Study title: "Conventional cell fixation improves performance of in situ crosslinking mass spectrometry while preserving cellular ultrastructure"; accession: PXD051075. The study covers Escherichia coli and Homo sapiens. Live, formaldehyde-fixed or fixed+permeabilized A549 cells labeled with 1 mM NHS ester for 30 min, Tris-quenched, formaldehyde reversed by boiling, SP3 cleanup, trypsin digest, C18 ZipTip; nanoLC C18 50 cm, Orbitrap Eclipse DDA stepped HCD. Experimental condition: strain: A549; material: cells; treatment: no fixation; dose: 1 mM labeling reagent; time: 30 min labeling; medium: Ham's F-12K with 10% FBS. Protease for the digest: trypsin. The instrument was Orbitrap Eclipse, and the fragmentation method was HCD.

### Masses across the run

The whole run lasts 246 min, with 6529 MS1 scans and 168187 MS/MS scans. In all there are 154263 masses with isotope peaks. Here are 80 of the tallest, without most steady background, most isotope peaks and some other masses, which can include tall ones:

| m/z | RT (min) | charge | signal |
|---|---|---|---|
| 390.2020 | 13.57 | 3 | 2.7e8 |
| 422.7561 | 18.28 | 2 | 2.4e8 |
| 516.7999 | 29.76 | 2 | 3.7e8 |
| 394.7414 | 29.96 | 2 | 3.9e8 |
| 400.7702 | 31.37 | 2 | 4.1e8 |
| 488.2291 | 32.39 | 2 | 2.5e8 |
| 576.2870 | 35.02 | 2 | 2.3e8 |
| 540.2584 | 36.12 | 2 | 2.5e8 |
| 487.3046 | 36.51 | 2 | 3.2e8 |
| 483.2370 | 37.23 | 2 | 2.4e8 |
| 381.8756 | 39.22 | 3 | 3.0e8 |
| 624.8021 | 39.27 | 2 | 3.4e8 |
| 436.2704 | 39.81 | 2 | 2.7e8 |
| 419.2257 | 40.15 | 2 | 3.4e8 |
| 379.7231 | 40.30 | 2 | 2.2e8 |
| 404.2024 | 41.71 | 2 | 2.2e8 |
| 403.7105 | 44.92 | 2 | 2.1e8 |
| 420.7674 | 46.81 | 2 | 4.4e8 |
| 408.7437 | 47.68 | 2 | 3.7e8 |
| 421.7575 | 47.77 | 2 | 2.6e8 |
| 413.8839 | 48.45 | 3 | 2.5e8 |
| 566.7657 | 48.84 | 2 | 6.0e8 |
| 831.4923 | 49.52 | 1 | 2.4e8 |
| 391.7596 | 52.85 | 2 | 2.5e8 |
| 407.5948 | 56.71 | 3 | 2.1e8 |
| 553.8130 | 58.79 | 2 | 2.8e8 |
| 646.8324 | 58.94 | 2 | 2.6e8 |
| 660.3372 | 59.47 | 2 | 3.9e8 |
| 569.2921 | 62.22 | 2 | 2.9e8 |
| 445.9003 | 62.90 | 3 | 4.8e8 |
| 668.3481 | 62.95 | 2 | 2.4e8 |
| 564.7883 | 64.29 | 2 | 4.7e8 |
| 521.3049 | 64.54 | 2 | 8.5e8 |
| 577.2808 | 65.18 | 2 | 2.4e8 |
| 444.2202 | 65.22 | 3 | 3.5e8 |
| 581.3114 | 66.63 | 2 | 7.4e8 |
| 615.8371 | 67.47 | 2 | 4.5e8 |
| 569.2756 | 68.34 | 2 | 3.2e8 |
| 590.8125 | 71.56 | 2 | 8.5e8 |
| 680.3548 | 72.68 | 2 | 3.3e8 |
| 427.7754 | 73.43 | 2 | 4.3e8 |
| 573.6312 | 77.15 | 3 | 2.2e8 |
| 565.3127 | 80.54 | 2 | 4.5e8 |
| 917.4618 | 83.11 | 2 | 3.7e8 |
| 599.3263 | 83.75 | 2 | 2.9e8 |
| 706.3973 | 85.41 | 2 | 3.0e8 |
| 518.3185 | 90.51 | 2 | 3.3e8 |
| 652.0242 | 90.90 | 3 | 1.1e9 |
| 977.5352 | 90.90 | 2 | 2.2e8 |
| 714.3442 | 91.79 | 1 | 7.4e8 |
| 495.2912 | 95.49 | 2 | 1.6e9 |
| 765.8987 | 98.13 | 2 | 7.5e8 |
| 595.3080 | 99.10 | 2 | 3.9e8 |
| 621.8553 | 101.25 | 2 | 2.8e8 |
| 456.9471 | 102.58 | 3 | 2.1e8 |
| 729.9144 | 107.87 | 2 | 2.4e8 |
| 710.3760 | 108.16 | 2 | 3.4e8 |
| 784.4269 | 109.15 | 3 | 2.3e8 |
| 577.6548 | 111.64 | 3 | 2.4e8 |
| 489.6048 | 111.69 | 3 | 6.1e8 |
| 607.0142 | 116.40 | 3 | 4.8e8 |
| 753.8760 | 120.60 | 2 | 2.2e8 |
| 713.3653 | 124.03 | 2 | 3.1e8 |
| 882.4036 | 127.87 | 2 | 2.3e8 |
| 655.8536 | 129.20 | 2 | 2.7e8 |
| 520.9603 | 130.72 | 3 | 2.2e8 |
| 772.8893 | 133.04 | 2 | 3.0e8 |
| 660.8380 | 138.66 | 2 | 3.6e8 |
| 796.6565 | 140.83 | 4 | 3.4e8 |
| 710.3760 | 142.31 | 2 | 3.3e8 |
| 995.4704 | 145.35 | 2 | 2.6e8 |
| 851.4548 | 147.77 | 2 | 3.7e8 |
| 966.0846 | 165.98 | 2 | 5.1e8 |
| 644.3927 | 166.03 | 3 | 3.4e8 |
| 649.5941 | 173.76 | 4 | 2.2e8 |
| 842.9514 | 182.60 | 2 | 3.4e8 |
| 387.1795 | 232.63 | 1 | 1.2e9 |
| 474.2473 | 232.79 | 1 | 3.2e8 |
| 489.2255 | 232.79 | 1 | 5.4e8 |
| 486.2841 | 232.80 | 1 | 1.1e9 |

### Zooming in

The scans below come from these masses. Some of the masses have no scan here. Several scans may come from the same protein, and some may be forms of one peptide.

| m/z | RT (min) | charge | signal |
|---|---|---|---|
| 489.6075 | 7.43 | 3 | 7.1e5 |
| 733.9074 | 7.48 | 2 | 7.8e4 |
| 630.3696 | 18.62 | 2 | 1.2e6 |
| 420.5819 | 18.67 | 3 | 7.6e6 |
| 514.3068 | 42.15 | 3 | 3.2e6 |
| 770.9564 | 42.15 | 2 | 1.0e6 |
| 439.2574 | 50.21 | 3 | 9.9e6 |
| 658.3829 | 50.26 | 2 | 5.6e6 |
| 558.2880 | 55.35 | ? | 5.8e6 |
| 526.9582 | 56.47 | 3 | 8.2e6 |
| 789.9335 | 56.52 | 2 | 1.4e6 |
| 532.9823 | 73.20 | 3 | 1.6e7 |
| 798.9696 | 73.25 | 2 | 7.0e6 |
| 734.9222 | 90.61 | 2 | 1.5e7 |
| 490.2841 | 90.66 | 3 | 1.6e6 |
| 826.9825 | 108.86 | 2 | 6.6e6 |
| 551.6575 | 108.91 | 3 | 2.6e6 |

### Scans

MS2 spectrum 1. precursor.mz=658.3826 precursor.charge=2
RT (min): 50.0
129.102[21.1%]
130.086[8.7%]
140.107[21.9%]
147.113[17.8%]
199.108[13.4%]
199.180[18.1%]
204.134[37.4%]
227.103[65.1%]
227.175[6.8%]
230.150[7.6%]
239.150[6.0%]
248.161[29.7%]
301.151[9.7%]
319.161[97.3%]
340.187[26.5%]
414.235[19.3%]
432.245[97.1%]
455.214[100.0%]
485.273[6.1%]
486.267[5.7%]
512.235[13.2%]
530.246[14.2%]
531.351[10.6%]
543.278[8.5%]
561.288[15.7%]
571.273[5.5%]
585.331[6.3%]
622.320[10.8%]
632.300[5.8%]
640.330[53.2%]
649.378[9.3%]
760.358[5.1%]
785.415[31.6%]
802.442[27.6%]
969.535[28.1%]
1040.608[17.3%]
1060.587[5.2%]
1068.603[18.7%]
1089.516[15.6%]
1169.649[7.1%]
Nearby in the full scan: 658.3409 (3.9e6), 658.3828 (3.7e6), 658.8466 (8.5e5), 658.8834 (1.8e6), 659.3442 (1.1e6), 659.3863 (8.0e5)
Top hit: VRTELADK[+56.0262]VTK
Chance of being right: 90%
Source protein: Myosin-9 (MYH9, P35579)
Peaks accounted for: 129.102 [y1-H2O], 130.086 [y1-NH3], 147.113 [y1], 230.150 [y2-H2O], 239.150 [b2-NH3], 248.161 [y2], 485.273 [b8(2+)], 486.267 [b4], 531.351 [y4], 585.331 [b10(2+)], 649.378 [p-H2O(2+)], 785.415 [b7], 969.535 [b8], 1040.608 [a9], 1060.587 [y9], 1068.603 [b9], 1169.649 [b10]

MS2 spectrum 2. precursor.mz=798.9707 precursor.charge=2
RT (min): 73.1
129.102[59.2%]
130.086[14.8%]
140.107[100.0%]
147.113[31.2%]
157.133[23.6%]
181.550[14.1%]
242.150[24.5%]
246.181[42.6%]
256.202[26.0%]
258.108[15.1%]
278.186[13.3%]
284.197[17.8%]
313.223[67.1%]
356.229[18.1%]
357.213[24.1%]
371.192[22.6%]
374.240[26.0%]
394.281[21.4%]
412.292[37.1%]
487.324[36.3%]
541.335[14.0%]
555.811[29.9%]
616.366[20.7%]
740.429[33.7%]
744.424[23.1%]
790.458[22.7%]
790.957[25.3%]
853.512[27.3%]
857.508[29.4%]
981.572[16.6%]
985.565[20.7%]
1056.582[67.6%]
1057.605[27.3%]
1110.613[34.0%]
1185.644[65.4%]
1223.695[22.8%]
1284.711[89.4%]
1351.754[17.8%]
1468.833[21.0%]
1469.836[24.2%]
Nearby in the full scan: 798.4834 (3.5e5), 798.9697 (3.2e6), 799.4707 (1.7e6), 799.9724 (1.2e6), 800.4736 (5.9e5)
Top hit: KK[+56.0262]VEAQLQELQVK
Chance of being right: 75%
Competing matches: K[+56.0262]KVEAQLQELQVK (prob. 10%)
Too few site-determining ions to place the modification firmly.
Source protein: Myosin-9 (MYH9, P35579)
Peaks accounted for, assuming the first: 129.102 [y1-H2O], 130.086 [y1-NH3], 147.113 [y1], 242.150 [int QL], 246.181 [y2], 256.202 [int K[+56.0262]V-CO], 258.108 [int QE], 284.197 [int K[+56.0262]V], 313.223 [b2], 356.229 [y3-H2O], 357.213 [y3-NH3], 371.192 [int LQE], 374.240 [y3], 394.281 [b3-H2O], 412.292 [b3], 487.324 [y4], 541.335 [b4], 555.811 [b9(2+)], 616.366 [y5], 740.429 [b6], 744.424 [y6], 790.458 [p-NH3(2+)], 790.957 [p-NH3(2+) 13C], 853.512 [b7], 857.508 [y7], 981.572 [b8], 985.565 [y8], 1110.613 [b9], 1185.644 [y10], 1223.695 [b10], 1284.711 [y11], 1351.754 [b11], 1468.833 [y12], 1469.836 [y12 13C]

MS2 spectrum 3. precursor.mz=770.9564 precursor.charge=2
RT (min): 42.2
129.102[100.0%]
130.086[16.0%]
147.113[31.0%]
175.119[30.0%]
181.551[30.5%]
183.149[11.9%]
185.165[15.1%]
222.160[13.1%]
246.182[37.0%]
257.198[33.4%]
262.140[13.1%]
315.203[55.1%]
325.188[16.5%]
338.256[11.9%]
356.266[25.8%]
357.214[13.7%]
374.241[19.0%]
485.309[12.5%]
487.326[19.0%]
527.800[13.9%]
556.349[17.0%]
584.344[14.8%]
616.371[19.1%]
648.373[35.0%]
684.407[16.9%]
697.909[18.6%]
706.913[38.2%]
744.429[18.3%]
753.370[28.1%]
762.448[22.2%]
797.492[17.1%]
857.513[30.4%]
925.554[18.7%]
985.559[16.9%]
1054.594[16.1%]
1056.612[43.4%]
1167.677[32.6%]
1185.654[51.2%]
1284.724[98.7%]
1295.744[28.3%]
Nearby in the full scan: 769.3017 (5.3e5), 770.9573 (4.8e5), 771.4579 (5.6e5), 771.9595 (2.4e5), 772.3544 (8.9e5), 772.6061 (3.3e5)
Top hit: KKVEAQLQELQVK
Chance of being right: 99%
Source protein: Myosin-9 (MYH9, P35579)
Peaks accounted for: 129.102 [y1-H2O], 130.086 [y1-NH3], 147.113 [y1], 246.182 [y2], 257.198 [b2], 338.256 [b3-H2O], 356.266 [b3], 357.214 [y3-NH3], 374.241 [y3], 485.309 [b4], 487.326 [y4], 527.800 [b9(2+)], 556.349 [b5], 584.344 [b10(2+)], 616.371 [y5], 648.373 [b11(2+)], 684.407 [b6], 697.909 [b12(2+)], 706.913 [y12(2+)], 744.429 [y6], 762.448 [p-NH3(2+)], 797.492 [b7], 857.513 [y7], 925.554 [b8], 1054.594 [b9], 1056.612 [y9], 1167.677 [b10], 1185.654 [y10], 1284.724 [y11], 1295.744 [b11]

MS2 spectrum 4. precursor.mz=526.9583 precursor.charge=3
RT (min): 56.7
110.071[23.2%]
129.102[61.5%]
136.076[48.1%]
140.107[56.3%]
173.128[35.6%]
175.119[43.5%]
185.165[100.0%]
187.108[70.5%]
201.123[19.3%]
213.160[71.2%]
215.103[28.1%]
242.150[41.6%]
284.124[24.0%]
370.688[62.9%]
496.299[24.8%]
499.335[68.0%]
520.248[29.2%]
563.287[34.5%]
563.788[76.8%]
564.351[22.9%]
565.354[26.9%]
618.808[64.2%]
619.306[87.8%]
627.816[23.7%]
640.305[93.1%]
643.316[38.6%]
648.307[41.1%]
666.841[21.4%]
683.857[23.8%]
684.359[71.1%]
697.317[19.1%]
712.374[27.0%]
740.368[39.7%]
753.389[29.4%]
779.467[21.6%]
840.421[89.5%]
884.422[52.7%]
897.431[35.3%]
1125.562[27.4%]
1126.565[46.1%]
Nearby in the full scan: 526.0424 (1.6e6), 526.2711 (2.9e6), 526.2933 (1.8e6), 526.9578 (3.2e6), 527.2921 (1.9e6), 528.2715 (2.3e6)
Top hit: VLLQGK[+56.0262]GDSEHK[+56.0262]R
Chance of being right: 90%
Source protein: Myosin-9 (MYH9, P35579)
Peaks accounted for: 110.071 [immonium H], 175.119 [y1], 185.165 [a2], 213.160 [b2], 496.299 [y3], 563.287 [y9(2+)], 618.808 [y10-NH3(2+)], 619.306 [y10-NH3(2+) 13C], 683.857 [y11(2+)], 712.374 [y5], 884.422 [y7], 1125.562 [y9]

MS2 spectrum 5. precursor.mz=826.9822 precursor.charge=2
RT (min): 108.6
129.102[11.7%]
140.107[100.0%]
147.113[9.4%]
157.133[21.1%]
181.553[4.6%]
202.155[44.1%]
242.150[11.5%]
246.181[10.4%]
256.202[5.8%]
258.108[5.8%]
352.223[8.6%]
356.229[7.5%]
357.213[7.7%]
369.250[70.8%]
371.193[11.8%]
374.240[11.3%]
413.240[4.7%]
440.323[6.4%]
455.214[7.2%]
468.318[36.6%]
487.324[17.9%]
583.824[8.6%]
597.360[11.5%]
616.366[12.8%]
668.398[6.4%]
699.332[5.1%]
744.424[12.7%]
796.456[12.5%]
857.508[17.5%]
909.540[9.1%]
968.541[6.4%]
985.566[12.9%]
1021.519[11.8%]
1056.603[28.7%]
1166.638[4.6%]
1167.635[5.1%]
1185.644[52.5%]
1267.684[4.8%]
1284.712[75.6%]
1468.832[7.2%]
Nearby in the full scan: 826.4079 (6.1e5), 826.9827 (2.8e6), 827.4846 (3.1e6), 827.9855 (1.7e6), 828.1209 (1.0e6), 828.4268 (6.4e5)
Against scan 3, the neutral mass is about 112.05 Da heavier. Shared peaks include that scan's y3, y4, y5, y6, y7, y9, y10 and y11. Moved by the same mass: that scan's b2 to 369.250, b3 to 468.318, b4 to 597.360, b5 to 668.398, b6 to 796.456.
Top hit: K[+56.0262]K[+56.0262]VEAQLQELQVK
Chance of being right: 80%
Competing matches: [+56.0262]-KK[+56.0262]VEAQLQELQVK (prob. 10%)
Too few site-determining ions to place the modification firmly.
Source protein: Myosin-9 (MYH9, P35579)
Peaks accounted for, assuming the first: 129.102 [y1-H2O], 147.113 [y1], 157.133 [a1], 242.150 [int QL], 246.181 [y2], 258.108 [int QE], 352.223 [b2-NH3], 356.229 [y3-H2O], 357.213 [y3-NH3], 369.250 [b2], 371.193 [int LQE], 374.240 [y3], 413.240 [int K[+56.0262]VE], 440.323 [a3], 468.318 [b3], 487.324 [y4], 583.824 [b9(2+)], 597.360 [b4], 616.366 [y5], 668.398 [b5], 744.424 [y6], 796.456 [b6], 857.508 [y7], 909.540 [b7], 968.541 [y8-NH3], 985.566 [y8], 1056.603 [y9], 1166.638 [b9], 1167.635 [y10-H2O], 1185.644 [y10], 1267.684 [y11-NH3], 1284.712 [y11], 1468.832 [y12]

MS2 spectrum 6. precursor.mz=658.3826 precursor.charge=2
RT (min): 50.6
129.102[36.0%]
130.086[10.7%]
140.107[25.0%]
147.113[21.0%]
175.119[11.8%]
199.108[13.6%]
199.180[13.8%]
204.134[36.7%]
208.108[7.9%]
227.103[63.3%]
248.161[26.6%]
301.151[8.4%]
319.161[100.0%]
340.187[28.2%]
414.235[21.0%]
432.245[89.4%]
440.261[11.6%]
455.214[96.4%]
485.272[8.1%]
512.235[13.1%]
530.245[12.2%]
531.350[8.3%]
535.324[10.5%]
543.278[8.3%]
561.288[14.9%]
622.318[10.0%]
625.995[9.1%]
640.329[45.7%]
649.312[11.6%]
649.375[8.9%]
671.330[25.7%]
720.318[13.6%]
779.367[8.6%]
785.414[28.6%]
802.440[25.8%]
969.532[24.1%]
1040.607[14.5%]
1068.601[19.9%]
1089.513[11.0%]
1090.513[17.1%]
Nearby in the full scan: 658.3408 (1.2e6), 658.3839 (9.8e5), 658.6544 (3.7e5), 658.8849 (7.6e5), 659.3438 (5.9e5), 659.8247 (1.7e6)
Top hit: VRTELADK[+56.0262]VTK
Chance of being right: 40%
Source protein: Myosin-9 (MYH9, P35579), if the peptide is right
Peaks accounted for: 129.102 [y1-H2O], 130.086 [y1-NH3], 147.113 [y1], 248.161 [y2], 485.272 [b8(2+)], 531.350 [y4], 649.375 [p-H2O(2+)], 785.414 [b7], 969.532 [b8], 1040.607 [a9], 1068.601 [b9]

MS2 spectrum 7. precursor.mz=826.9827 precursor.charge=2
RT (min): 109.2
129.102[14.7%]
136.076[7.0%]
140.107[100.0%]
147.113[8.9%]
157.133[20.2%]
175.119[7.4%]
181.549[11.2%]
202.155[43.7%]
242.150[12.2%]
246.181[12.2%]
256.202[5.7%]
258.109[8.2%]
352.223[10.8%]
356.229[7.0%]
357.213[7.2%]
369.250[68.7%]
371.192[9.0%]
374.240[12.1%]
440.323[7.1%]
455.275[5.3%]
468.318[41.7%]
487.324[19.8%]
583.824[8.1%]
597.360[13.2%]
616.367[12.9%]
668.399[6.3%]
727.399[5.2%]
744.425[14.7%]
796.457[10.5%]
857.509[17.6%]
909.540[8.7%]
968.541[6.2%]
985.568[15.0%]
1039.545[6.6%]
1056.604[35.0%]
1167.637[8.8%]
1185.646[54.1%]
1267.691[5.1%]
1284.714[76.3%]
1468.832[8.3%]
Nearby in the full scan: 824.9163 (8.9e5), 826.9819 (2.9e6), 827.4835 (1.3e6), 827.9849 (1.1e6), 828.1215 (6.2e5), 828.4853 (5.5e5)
Relative to scan 3, this peptide measures about 112.05 Da heavier. Shared peaks include that scan's y3, y4, y5, y6, y7, y9, y10 and y11. Moved by the same mass: that scan's b2 to 369.250, b3 to 468.318, b4 to 597.360, b5 to 668.399, b6 to 796.457.
Top hit: K[+56.0262]K[+56.0262]VEAQLQELQVK
Chance of being right: 85%
Competing matches: [+56.0262]-KK[+56.0262]VEAQLQELQVK (prob. 5%)
Too few site-determining ions to place the modification firmly.
Source protein: Myosin-9 (MYH9, P35579)
Peaks accounted for, assuming the first: 129.102 [y1-H2O], 147.113 [y1], 157.133 [a1], 242.150 [int QL], 246.181 [y2], 258.109 [int QE], 352.223 [b2-NH3], 356.229 [y3-H2O], 357.213 [y3-NH3], 369.250 [b2], 371.192 [int LQE], 374.240 [y3], 440.323 [a3], 455.275 [b7(2+)], 468.318 [b3], 487.324 [y4], 583.824 [b9(2+)], 597.360 [b4], 616.367 [y5], 668.399 [b5], 727.399 [y6-NH3], 744.425 [y6], 796.457 [b6], 857.509 [y7], 909.540 [b7], 968.541 [y8-NH3], 985.568 [y8], 1056.604 [y9], 1167.637 [y10-H2O], 1185.646 [y10], 1267.691 [y11-NH3], 1284.714 [y11], 1468.832 [y12]

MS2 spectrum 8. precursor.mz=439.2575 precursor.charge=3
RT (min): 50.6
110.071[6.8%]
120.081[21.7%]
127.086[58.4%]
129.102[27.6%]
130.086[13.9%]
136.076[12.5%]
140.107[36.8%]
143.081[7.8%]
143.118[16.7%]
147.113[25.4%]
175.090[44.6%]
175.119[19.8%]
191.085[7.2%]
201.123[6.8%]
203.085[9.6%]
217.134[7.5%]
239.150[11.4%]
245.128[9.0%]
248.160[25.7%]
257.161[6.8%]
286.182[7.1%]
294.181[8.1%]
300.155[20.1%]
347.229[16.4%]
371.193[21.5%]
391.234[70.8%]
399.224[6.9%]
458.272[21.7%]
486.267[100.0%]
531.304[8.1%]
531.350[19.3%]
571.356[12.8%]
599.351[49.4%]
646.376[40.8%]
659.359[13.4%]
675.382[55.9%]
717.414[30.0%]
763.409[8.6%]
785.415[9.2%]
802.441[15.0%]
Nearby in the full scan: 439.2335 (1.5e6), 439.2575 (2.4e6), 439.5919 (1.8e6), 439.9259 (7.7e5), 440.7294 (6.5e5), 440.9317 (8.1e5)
Same neutral mass as scan 1, at another charge. Shared peaks include that scan's b4, b7, y1, y2 and y4.
Top hit: VRTELADK[+56.0262]VTK
Chance of being right: 90%
Source protein: Myosin-9 (MYH9, P35579)
Peaks accounted for: 120.081 [b2-NH3(2+)], 129.102 [y1-H2O], 130.086 [y1-NH3], 147.113 [y1], 239.150 [b2-NH3], 248.160 [y2], 300.155 [int LAD], 347.229 [y3], 371.193 [int ADK[+56.0262]], 399.224 [int DK[+56.0262]V], 458.272 [a4], 486.267 [b4], 531.350 [y4], 571.356 [a5], 599.351 [b5], 646.376 [y5], 717.414 [y6], 785.415 [b7]

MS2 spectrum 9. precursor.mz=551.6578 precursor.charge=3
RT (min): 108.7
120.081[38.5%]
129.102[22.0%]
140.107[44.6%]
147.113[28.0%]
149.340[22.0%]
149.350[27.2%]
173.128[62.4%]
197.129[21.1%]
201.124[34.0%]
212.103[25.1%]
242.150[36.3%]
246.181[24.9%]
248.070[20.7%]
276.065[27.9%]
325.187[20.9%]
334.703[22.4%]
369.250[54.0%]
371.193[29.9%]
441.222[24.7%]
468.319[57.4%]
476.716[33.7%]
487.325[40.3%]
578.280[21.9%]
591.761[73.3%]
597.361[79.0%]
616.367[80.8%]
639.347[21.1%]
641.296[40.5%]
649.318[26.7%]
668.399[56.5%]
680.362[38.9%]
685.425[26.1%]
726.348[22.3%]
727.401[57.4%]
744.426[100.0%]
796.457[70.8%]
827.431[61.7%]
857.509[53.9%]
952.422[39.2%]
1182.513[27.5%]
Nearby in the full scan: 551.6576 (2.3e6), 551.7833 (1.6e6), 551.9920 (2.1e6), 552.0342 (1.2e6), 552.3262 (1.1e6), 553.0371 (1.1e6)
Same neutral mass as scan 7, at another charge and at about the same time. A modification may sit on another residue here, which would move the fragments between the two sites. Recurring here: that scan's b5, b6, y1, y2, y4, y5, y6 and y7.
Top hit: [+56.0262]-KK[+56.0262]VEAQLQELQVK
Chance of being right: 55%
Competing matches: K[+56.0262]K[+56.0262]VEAQLQELQVK (prob. 35%)
Too few site-determining ions to place the modification firmly.
Source protein: Myosin-9 (MYH9, P35579)
Peaks accounted for, assuming the first: 129.102 [y1-H2O], 147.113 [y1], 242.150 [int QL], 246.181 [y2], 334.703 [b5(2+)], 369.250 [b2], 371.193 [int LQE], 468.319 [b3], 487.325 [y4], 597.361 [b4], 616.367 [y5], 668.399 [b5], 727.401 [y6-NH3], 744.426 [y6], 796.457 [b6], 857.509 [y7]

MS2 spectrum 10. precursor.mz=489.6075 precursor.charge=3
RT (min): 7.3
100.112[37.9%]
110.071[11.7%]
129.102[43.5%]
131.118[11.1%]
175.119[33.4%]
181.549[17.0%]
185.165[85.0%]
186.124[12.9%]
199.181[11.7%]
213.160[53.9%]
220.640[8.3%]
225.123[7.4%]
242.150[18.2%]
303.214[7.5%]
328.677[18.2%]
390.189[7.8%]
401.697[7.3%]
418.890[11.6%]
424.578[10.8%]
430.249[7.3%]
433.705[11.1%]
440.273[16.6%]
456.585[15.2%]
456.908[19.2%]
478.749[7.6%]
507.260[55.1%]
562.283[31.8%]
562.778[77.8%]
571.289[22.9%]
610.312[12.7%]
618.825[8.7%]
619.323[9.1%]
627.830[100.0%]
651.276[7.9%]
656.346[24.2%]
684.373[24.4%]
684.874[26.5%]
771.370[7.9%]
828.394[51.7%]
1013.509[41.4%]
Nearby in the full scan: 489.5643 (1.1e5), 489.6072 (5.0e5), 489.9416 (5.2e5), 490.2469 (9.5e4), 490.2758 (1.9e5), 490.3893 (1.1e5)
Relative to scan 4, the neutral mass is about 112.05 Da lighter. Recurring here: that scan's b2 and y1. Shifted by that mass, divided by the ion's charge: that scan's y9 to 1013.509, y9(2+) to 507.260, y11(2+) to 627.830.
Top hit: VLLQGKGDSEHKR
Chance of being right: 99%
Source protein: Myosin-9 (MYH9, P35579)
Peaks accounted for: 110.071 [immonium H], 175.119 [y1], 185.165 [a2], 186.124 [int GK], 213.160 [b2], 220.640 [y3(2+)], 242.150 [int LQ], 303.214 [y2], 328.677 [y5(2+)], 418.890 [y11(3+)], 440.273 [y3], 456.585 [y12(3+)], 478.749 [y8(2+)], 507.260 [y9(2+)], 562.283 [y10-H2O(2+)], 562.778 [y10-NH3(2+)], 571.289 [y10(2+)], 618.825 [y11-H2O(2+)], 619.323 [y11-NH3(2+)], 627.830 [y11(2+)], 656.346 [y5], 684.373 [y12(2+)], 684.874 [y12(2+) 13C], 771.370 [y6], 828.394 [y7], 1013.509 [y9]

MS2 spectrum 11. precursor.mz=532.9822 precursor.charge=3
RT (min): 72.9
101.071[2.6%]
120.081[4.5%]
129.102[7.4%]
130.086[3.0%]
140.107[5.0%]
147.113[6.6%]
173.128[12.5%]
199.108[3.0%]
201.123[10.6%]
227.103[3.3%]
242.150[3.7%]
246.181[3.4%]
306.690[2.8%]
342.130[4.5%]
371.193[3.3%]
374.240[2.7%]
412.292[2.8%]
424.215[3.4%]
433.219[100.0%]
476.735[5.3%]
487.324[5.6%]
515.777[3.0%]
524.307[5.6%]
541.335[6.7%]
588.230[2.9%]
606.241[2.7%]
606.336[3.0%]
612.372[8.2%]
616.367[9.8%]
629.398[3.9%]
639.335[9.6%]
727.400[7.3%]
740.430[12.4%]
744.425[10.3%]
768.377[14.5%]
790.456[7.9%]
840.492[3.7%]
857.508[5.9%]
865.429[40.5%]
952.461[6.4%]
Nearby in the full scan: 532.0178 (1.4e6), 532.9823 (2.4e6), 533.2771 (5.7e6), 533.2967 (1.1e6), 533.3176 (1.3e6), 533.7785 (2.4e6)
Compared with scan 7, this peptide measures about 56.03 Da lighter. Shared peaks include that scan's y1, y2, y3, y4, y5, y6 and y7. Moved by the same mass: that scan's b3 to 412.292, b4 to 541.335, b5 to 612.372, b6 to 740.430.
Top hit: K[+56.0262]KVEAQLQELQVK
Chance of being right: 55%
Competing matches: KK[+56.0262]VEAQLQELQVK (prob. 35%)
Too few site-determining ions to place the modification firmly.
Source protein: Myosin-9 (MYH9, P35579)
Peaks accounted for, assuming the first: 101.071 [immonium Q], 129.102 [y1-H2O], 130.086 [y1-NH3], 147.113 [y1], 246.181 [y2], 306.690 [b5(2+)], 371.193 [int LQE], 374.240 [y3], 412.292 [b3], 487.324 [y4], 524.307 [b4-NH3], 541.335 [b4], 612.372 [b5], 616.367 [y5], 727.400 [y6-NH3], 740.430 [b6], 744.425 [y6], 857.508 [y7]

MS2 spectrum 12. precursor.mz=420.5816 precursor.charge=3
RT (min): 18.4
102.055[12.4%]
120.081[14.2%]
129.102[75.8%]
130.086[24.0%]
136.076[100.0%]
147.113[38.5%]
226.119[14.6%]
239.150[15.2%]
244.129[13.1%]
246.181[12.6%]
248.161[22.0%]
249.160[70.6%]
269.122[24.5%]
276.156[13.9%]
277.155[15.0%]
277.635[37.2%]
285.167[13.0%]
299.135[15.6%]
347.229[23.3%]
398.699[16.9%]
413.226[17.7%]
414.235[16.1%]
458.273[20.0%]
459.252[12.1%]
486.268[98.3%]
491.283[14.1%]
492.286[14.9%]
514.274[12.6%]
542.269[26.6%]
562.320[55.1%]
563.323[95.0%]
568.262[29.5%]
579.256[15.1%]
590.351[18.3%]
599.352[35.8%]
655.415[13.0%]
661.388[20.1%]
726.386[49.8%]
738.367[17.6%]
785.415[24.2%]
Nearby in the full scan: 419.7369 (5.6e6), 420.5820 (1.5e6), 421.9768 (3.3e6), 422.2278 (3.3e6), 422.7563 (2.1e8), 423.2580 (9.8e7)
Relative to scan 1, the neutral mass is about 56.03 Da lighter. The peaks in common include that scan's b4, b7, y1 and y2.
Top hit: VRTELADKVTK
Chance of being right: 99%
Source protein: Myosin-9 (MYH9, P35579)
Peaks accounted for: 102.055 [immonium E], 120.081 [b2-NH3(2+)], 129.102 [y1-H2O], 130.086 [y1-NH3], 147.113 [y1], 239.150 [b2-NH3], 248.161 [y2], 347.229 [y3], 414.235 [int ADKV], 458.273 [a4], 486.268 [b4], 590.351 [y5], 599.352 [b5], 661.388 [y6], 785.415 [b7]

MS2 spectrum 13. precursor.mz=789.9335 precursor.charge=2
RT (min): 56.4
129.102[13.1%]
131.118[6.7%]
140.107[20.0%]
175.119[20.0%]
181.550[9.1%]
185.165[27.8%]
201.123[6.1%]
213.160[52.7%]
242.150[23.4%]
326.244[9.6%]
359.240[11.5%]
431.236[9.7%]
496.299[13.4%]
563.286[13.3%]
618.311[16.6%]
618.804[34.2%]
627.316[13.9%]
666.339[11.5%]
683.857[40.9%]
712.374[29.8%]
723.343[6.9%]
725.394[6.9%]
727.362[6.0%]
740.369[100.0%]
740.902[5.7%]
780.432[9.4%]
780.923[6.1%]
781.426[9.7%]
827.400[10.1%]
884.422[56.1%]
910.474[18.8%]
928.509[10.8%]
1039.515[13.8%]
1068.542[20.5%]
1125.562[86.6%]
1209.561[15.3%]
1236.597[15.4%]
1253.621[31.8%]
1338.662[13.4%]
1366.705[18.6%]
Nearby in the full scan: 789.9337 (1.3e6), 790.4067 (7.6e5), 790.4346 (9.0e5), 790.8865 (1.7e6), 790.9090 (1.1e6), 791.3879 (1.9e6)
Same neutral mass as scan 4, at another charge and at about the same time. Shared peaks include that scan's b2, y1, y3, y5, y7, y9, y9(2+) and y11(2+).
Top hit: VLLQGK[+56.0262]GDSEHK[+56.0262]R
Chance of being right: 90%
Source protein: Myosin-9 (MYH9, P35579)
Peaks accounted for: 175.119 [y1], 185.165 [a2], 213.160 [b2], 242.150 [int LQ], 326.244 [b3], 359.240 [y2], 496.299 [y3], 563.286 [y9(2+)], 618.311 [y10-H2O(2+)], 618.804 [y10-NH3(2+)], 627.316 [y10(2+)], 683.857 [y11(2+)], 712.374 [y5], 780.923 [p-H2O(2+)], 781.426 [p-NH3(2+)], 827.400 [y6], 884.422 [y7], 1068.542 [y8], 1125.562 [y9], 1236.597 [y10-NH3], 1253.621 [y10], 1366.705 [y11]

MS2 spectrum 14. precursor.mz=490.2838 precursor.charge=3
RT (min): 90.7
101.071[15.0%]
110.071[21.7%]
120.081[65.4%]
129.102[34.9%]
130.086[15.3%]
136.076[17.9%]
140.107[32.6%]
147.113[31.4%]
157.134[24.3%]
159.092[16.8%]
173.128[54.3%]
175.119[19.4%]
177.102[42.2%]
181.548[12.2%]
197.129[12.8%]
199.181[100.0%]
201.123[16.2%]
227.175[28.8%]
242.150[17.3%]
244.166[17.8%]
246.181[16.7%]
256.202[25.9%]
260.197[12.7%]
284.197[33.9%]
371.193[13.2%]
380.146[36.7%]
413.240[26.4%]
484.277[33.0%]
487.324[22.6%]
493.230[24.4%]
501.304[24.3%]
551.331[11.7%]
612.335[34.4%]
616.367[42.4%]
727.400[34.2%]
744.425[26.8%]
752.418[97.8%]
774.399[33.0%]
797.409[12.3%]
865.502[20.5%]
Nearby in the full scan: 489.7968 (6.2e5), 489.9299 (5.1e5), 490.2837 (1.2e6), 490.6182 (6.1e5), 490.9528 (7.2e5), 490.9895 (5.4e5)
Relative to scan 7, this peptide measures about 184.12 Da lighter. Recurring here: that scan's y1, y2, y4, y5 and y6. Moved by the same mass: scan 7's b3 to 284.197 (b2 here), b4 to 413.240 (b3 here), b5 to 484.277 (b4 here), b6 to 612.335 (b5 here).
Top hit: K[+56.0262]VEAQLQELQVK
Chance of being right: 85%
Source protein: Myosin-9 (MYH9, P35579)
Peaks accounted for: 101.071 [immonium Q], 129.102 [y1-H2O], 130.086 [y1-NH3], 147.113 [y1], 157.134 [a1], 244.166 [y4(2+)], 246.181 [y2], 256.202 [a2], 284.197 [b2], 371.193 [int LQE], 413.240 [b3], 484.277 [b4], 487.324 [y4], 612.335 [b5], 616.367 [y5], 727.400 [y6-NH3], 744.425 [y6]

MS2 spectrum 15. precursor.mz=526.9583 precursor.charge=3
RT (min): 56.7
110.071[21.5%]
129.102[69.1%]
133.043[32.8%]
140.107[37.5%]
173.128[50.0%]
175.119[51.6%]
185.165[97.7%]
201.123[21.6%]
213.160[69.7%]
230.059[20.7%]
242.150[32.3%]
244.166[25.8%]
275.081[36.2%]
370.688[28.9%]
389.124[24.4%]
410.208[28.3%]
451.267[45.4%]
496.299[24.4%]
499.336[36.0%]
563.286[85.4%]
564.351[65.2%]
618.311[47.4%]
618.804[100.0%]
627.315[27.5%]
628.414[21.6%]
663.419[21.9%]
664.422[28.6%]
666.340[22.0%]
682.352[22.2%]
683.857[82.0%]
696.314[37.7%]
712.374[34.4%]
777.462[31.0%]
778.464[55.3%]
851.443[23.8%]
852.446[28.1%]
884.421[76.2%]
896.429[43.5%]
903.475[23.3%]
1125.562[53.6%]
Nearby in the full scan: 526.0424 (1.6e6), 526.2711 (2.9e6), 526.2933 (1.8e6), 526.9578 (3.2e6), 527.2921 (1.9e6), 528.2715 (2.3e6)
Same precursor as scan 4 and at about the same time. Shared peaks include that scan's b2, y1, y3, y5, y7, y9, y9(2+) and y11(2+).
Top hit: VLLQGK[+56.0262]GDSEHK[+56.0262]R
Chance of being right: 90%
Source protein: Myosin-9 (MYH9, P35579)
Peaks accounted for: 110.071 [immonium H], 175.119 [y1], 185.165 [a2], 213.160 [b2], 242.150 [int LQ], 496.299 [y3], 563.286 [y9(2+)], 618.311 [y10-H2O(2+)], 618.804 [y10-NH3(2+)], 627.315 [y10(2+)], 683.857 [y11(2+)], 712.374 [y5], 884.421 [y7], 1125.562 [y9]

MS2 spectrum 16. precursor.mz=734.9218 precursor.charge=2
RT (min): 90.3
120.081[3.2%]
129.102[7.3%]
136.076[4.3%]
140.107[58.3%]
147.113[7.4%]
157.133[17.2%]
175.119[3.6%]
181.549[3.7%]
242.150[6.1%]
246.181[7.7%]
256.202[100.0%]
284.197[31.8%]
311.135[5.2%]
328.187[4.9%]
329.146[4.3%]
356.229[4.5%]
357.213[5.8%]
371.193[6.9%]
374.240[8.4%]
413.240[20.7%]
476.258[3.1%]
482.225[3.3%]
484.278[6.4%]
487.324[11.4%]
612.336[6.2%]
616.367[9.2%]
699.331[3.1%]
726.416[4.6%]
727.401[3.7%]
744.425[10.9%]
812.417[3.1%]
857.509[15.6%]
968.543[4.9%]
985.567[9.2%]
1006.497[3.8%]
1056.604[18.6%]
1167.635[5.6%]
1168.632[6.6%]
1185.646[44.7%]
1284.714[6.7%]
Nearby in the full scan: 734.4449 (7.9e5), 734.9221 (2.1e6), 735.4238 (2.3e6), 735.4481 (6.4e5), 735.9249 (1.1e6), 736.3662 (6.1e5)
The same neutral mass as scan 14, at another charge and at about the same time. Shared peaks include that scan's b3, b4, b5, y1, y2, y4, y5 and y6.
Top hit: K[+56.0262]VEAQLQELQVK
Chance of being right: 90%
Source protein: Myosin-9 (MYH9, P35579)
Peaks accounted for: 129.102 [y1-H2O], 147.113 [y1], 157.133 [a1], 242.150 [int QL], 246.181 [y2], 256.202 [a2], 284.197 [b2], 311.135 [int EAQ-H2O], 329.146 [int EAQ], 356.229 [y3-H2O], 357.213 [y3-NH3], 371.193 [int LQE], 374.240 [y3], 413.240 [b3], 484.278 [b4], 487.324 [y4], 612.336 [b5], 616.367 [y5], 726.416 [p-NH3(2+)], 727.401 [y6-NH3], 744.425 [y6], 857.509 [y7], 968.543 [y8-NH3], 985.567 [y8], 1056.604 [y9], 1167.635 [y10-H2O], 1168.632 [y10-NH3], 1185.646 [y10], 1284.714 [y11]

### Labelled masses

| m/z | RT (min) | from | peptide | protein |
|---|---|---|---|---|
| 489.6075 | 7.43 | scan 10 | VLLQGKGDSEHKR | MYH9 |
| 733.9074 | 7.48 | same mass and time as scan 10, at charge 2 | VLLQGKGDSEHKR | MYH9 |
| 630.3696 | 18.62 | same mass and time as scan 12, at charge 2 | VRTELADKVTK | MYH9 |
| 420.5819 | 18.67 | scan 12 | VRTELADKVTK | MYH9 |
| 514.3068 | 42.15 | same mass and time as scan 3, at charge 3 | KKVEAQLQELQVK | MYH9 |
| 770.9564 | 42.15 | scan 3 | KKVEAQLQELQVK | MYH9 |
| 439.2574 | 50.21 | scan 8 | VRTELADK[+56.0262]VTK | MYH9 |
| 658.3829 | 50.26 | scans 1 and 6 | VRTELADK[+56.0262]VTK | MYH9 |
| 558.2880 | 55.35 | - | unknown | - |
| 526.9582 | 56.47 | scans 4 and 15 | VLLQGK[+56.0262]GDSEHK[+56.0262]R | MYH9 |
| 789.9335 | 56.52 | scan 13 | VLLQGK[+56.0262]GDSEHK[+56.0262]R | MYH9 |
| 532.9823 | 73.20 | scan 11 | K[+56.0262]KVEAQLQELQVK (site uncertain) | MYH9 |
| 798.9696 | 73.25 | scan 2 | KK[+56.0262]VEAQLQELQVK (site uncertain) | MYH9 |
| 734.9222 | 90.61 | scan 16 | K[+56.0262]VEAQLQELQVK | MYH9 |
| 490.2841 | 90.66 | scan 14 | K[+56.0262]VEAQLQELQVK | MYH9 |
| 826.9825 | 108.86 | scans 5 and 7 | K[+56.0262]K[+56.0262]VEAQLQELQVK (site uncertain) | MYH9 |
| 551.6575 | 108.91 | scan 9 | [+56.0262]-KK[+56.0262]VEAQLQELQVK (site uncertain) | MYH9 |

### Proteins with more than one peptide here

- Scans 1, 2, 3, 4, 5, 7, 8, 9, 10, 11, 12, 13, 14, 15 and 16: 4 peptides of Myosin-9 (MYH9, P35579). These scans cover residues 1235-1260 and 1267-1277 of its 1960 residues. Scan 6 may belong here too.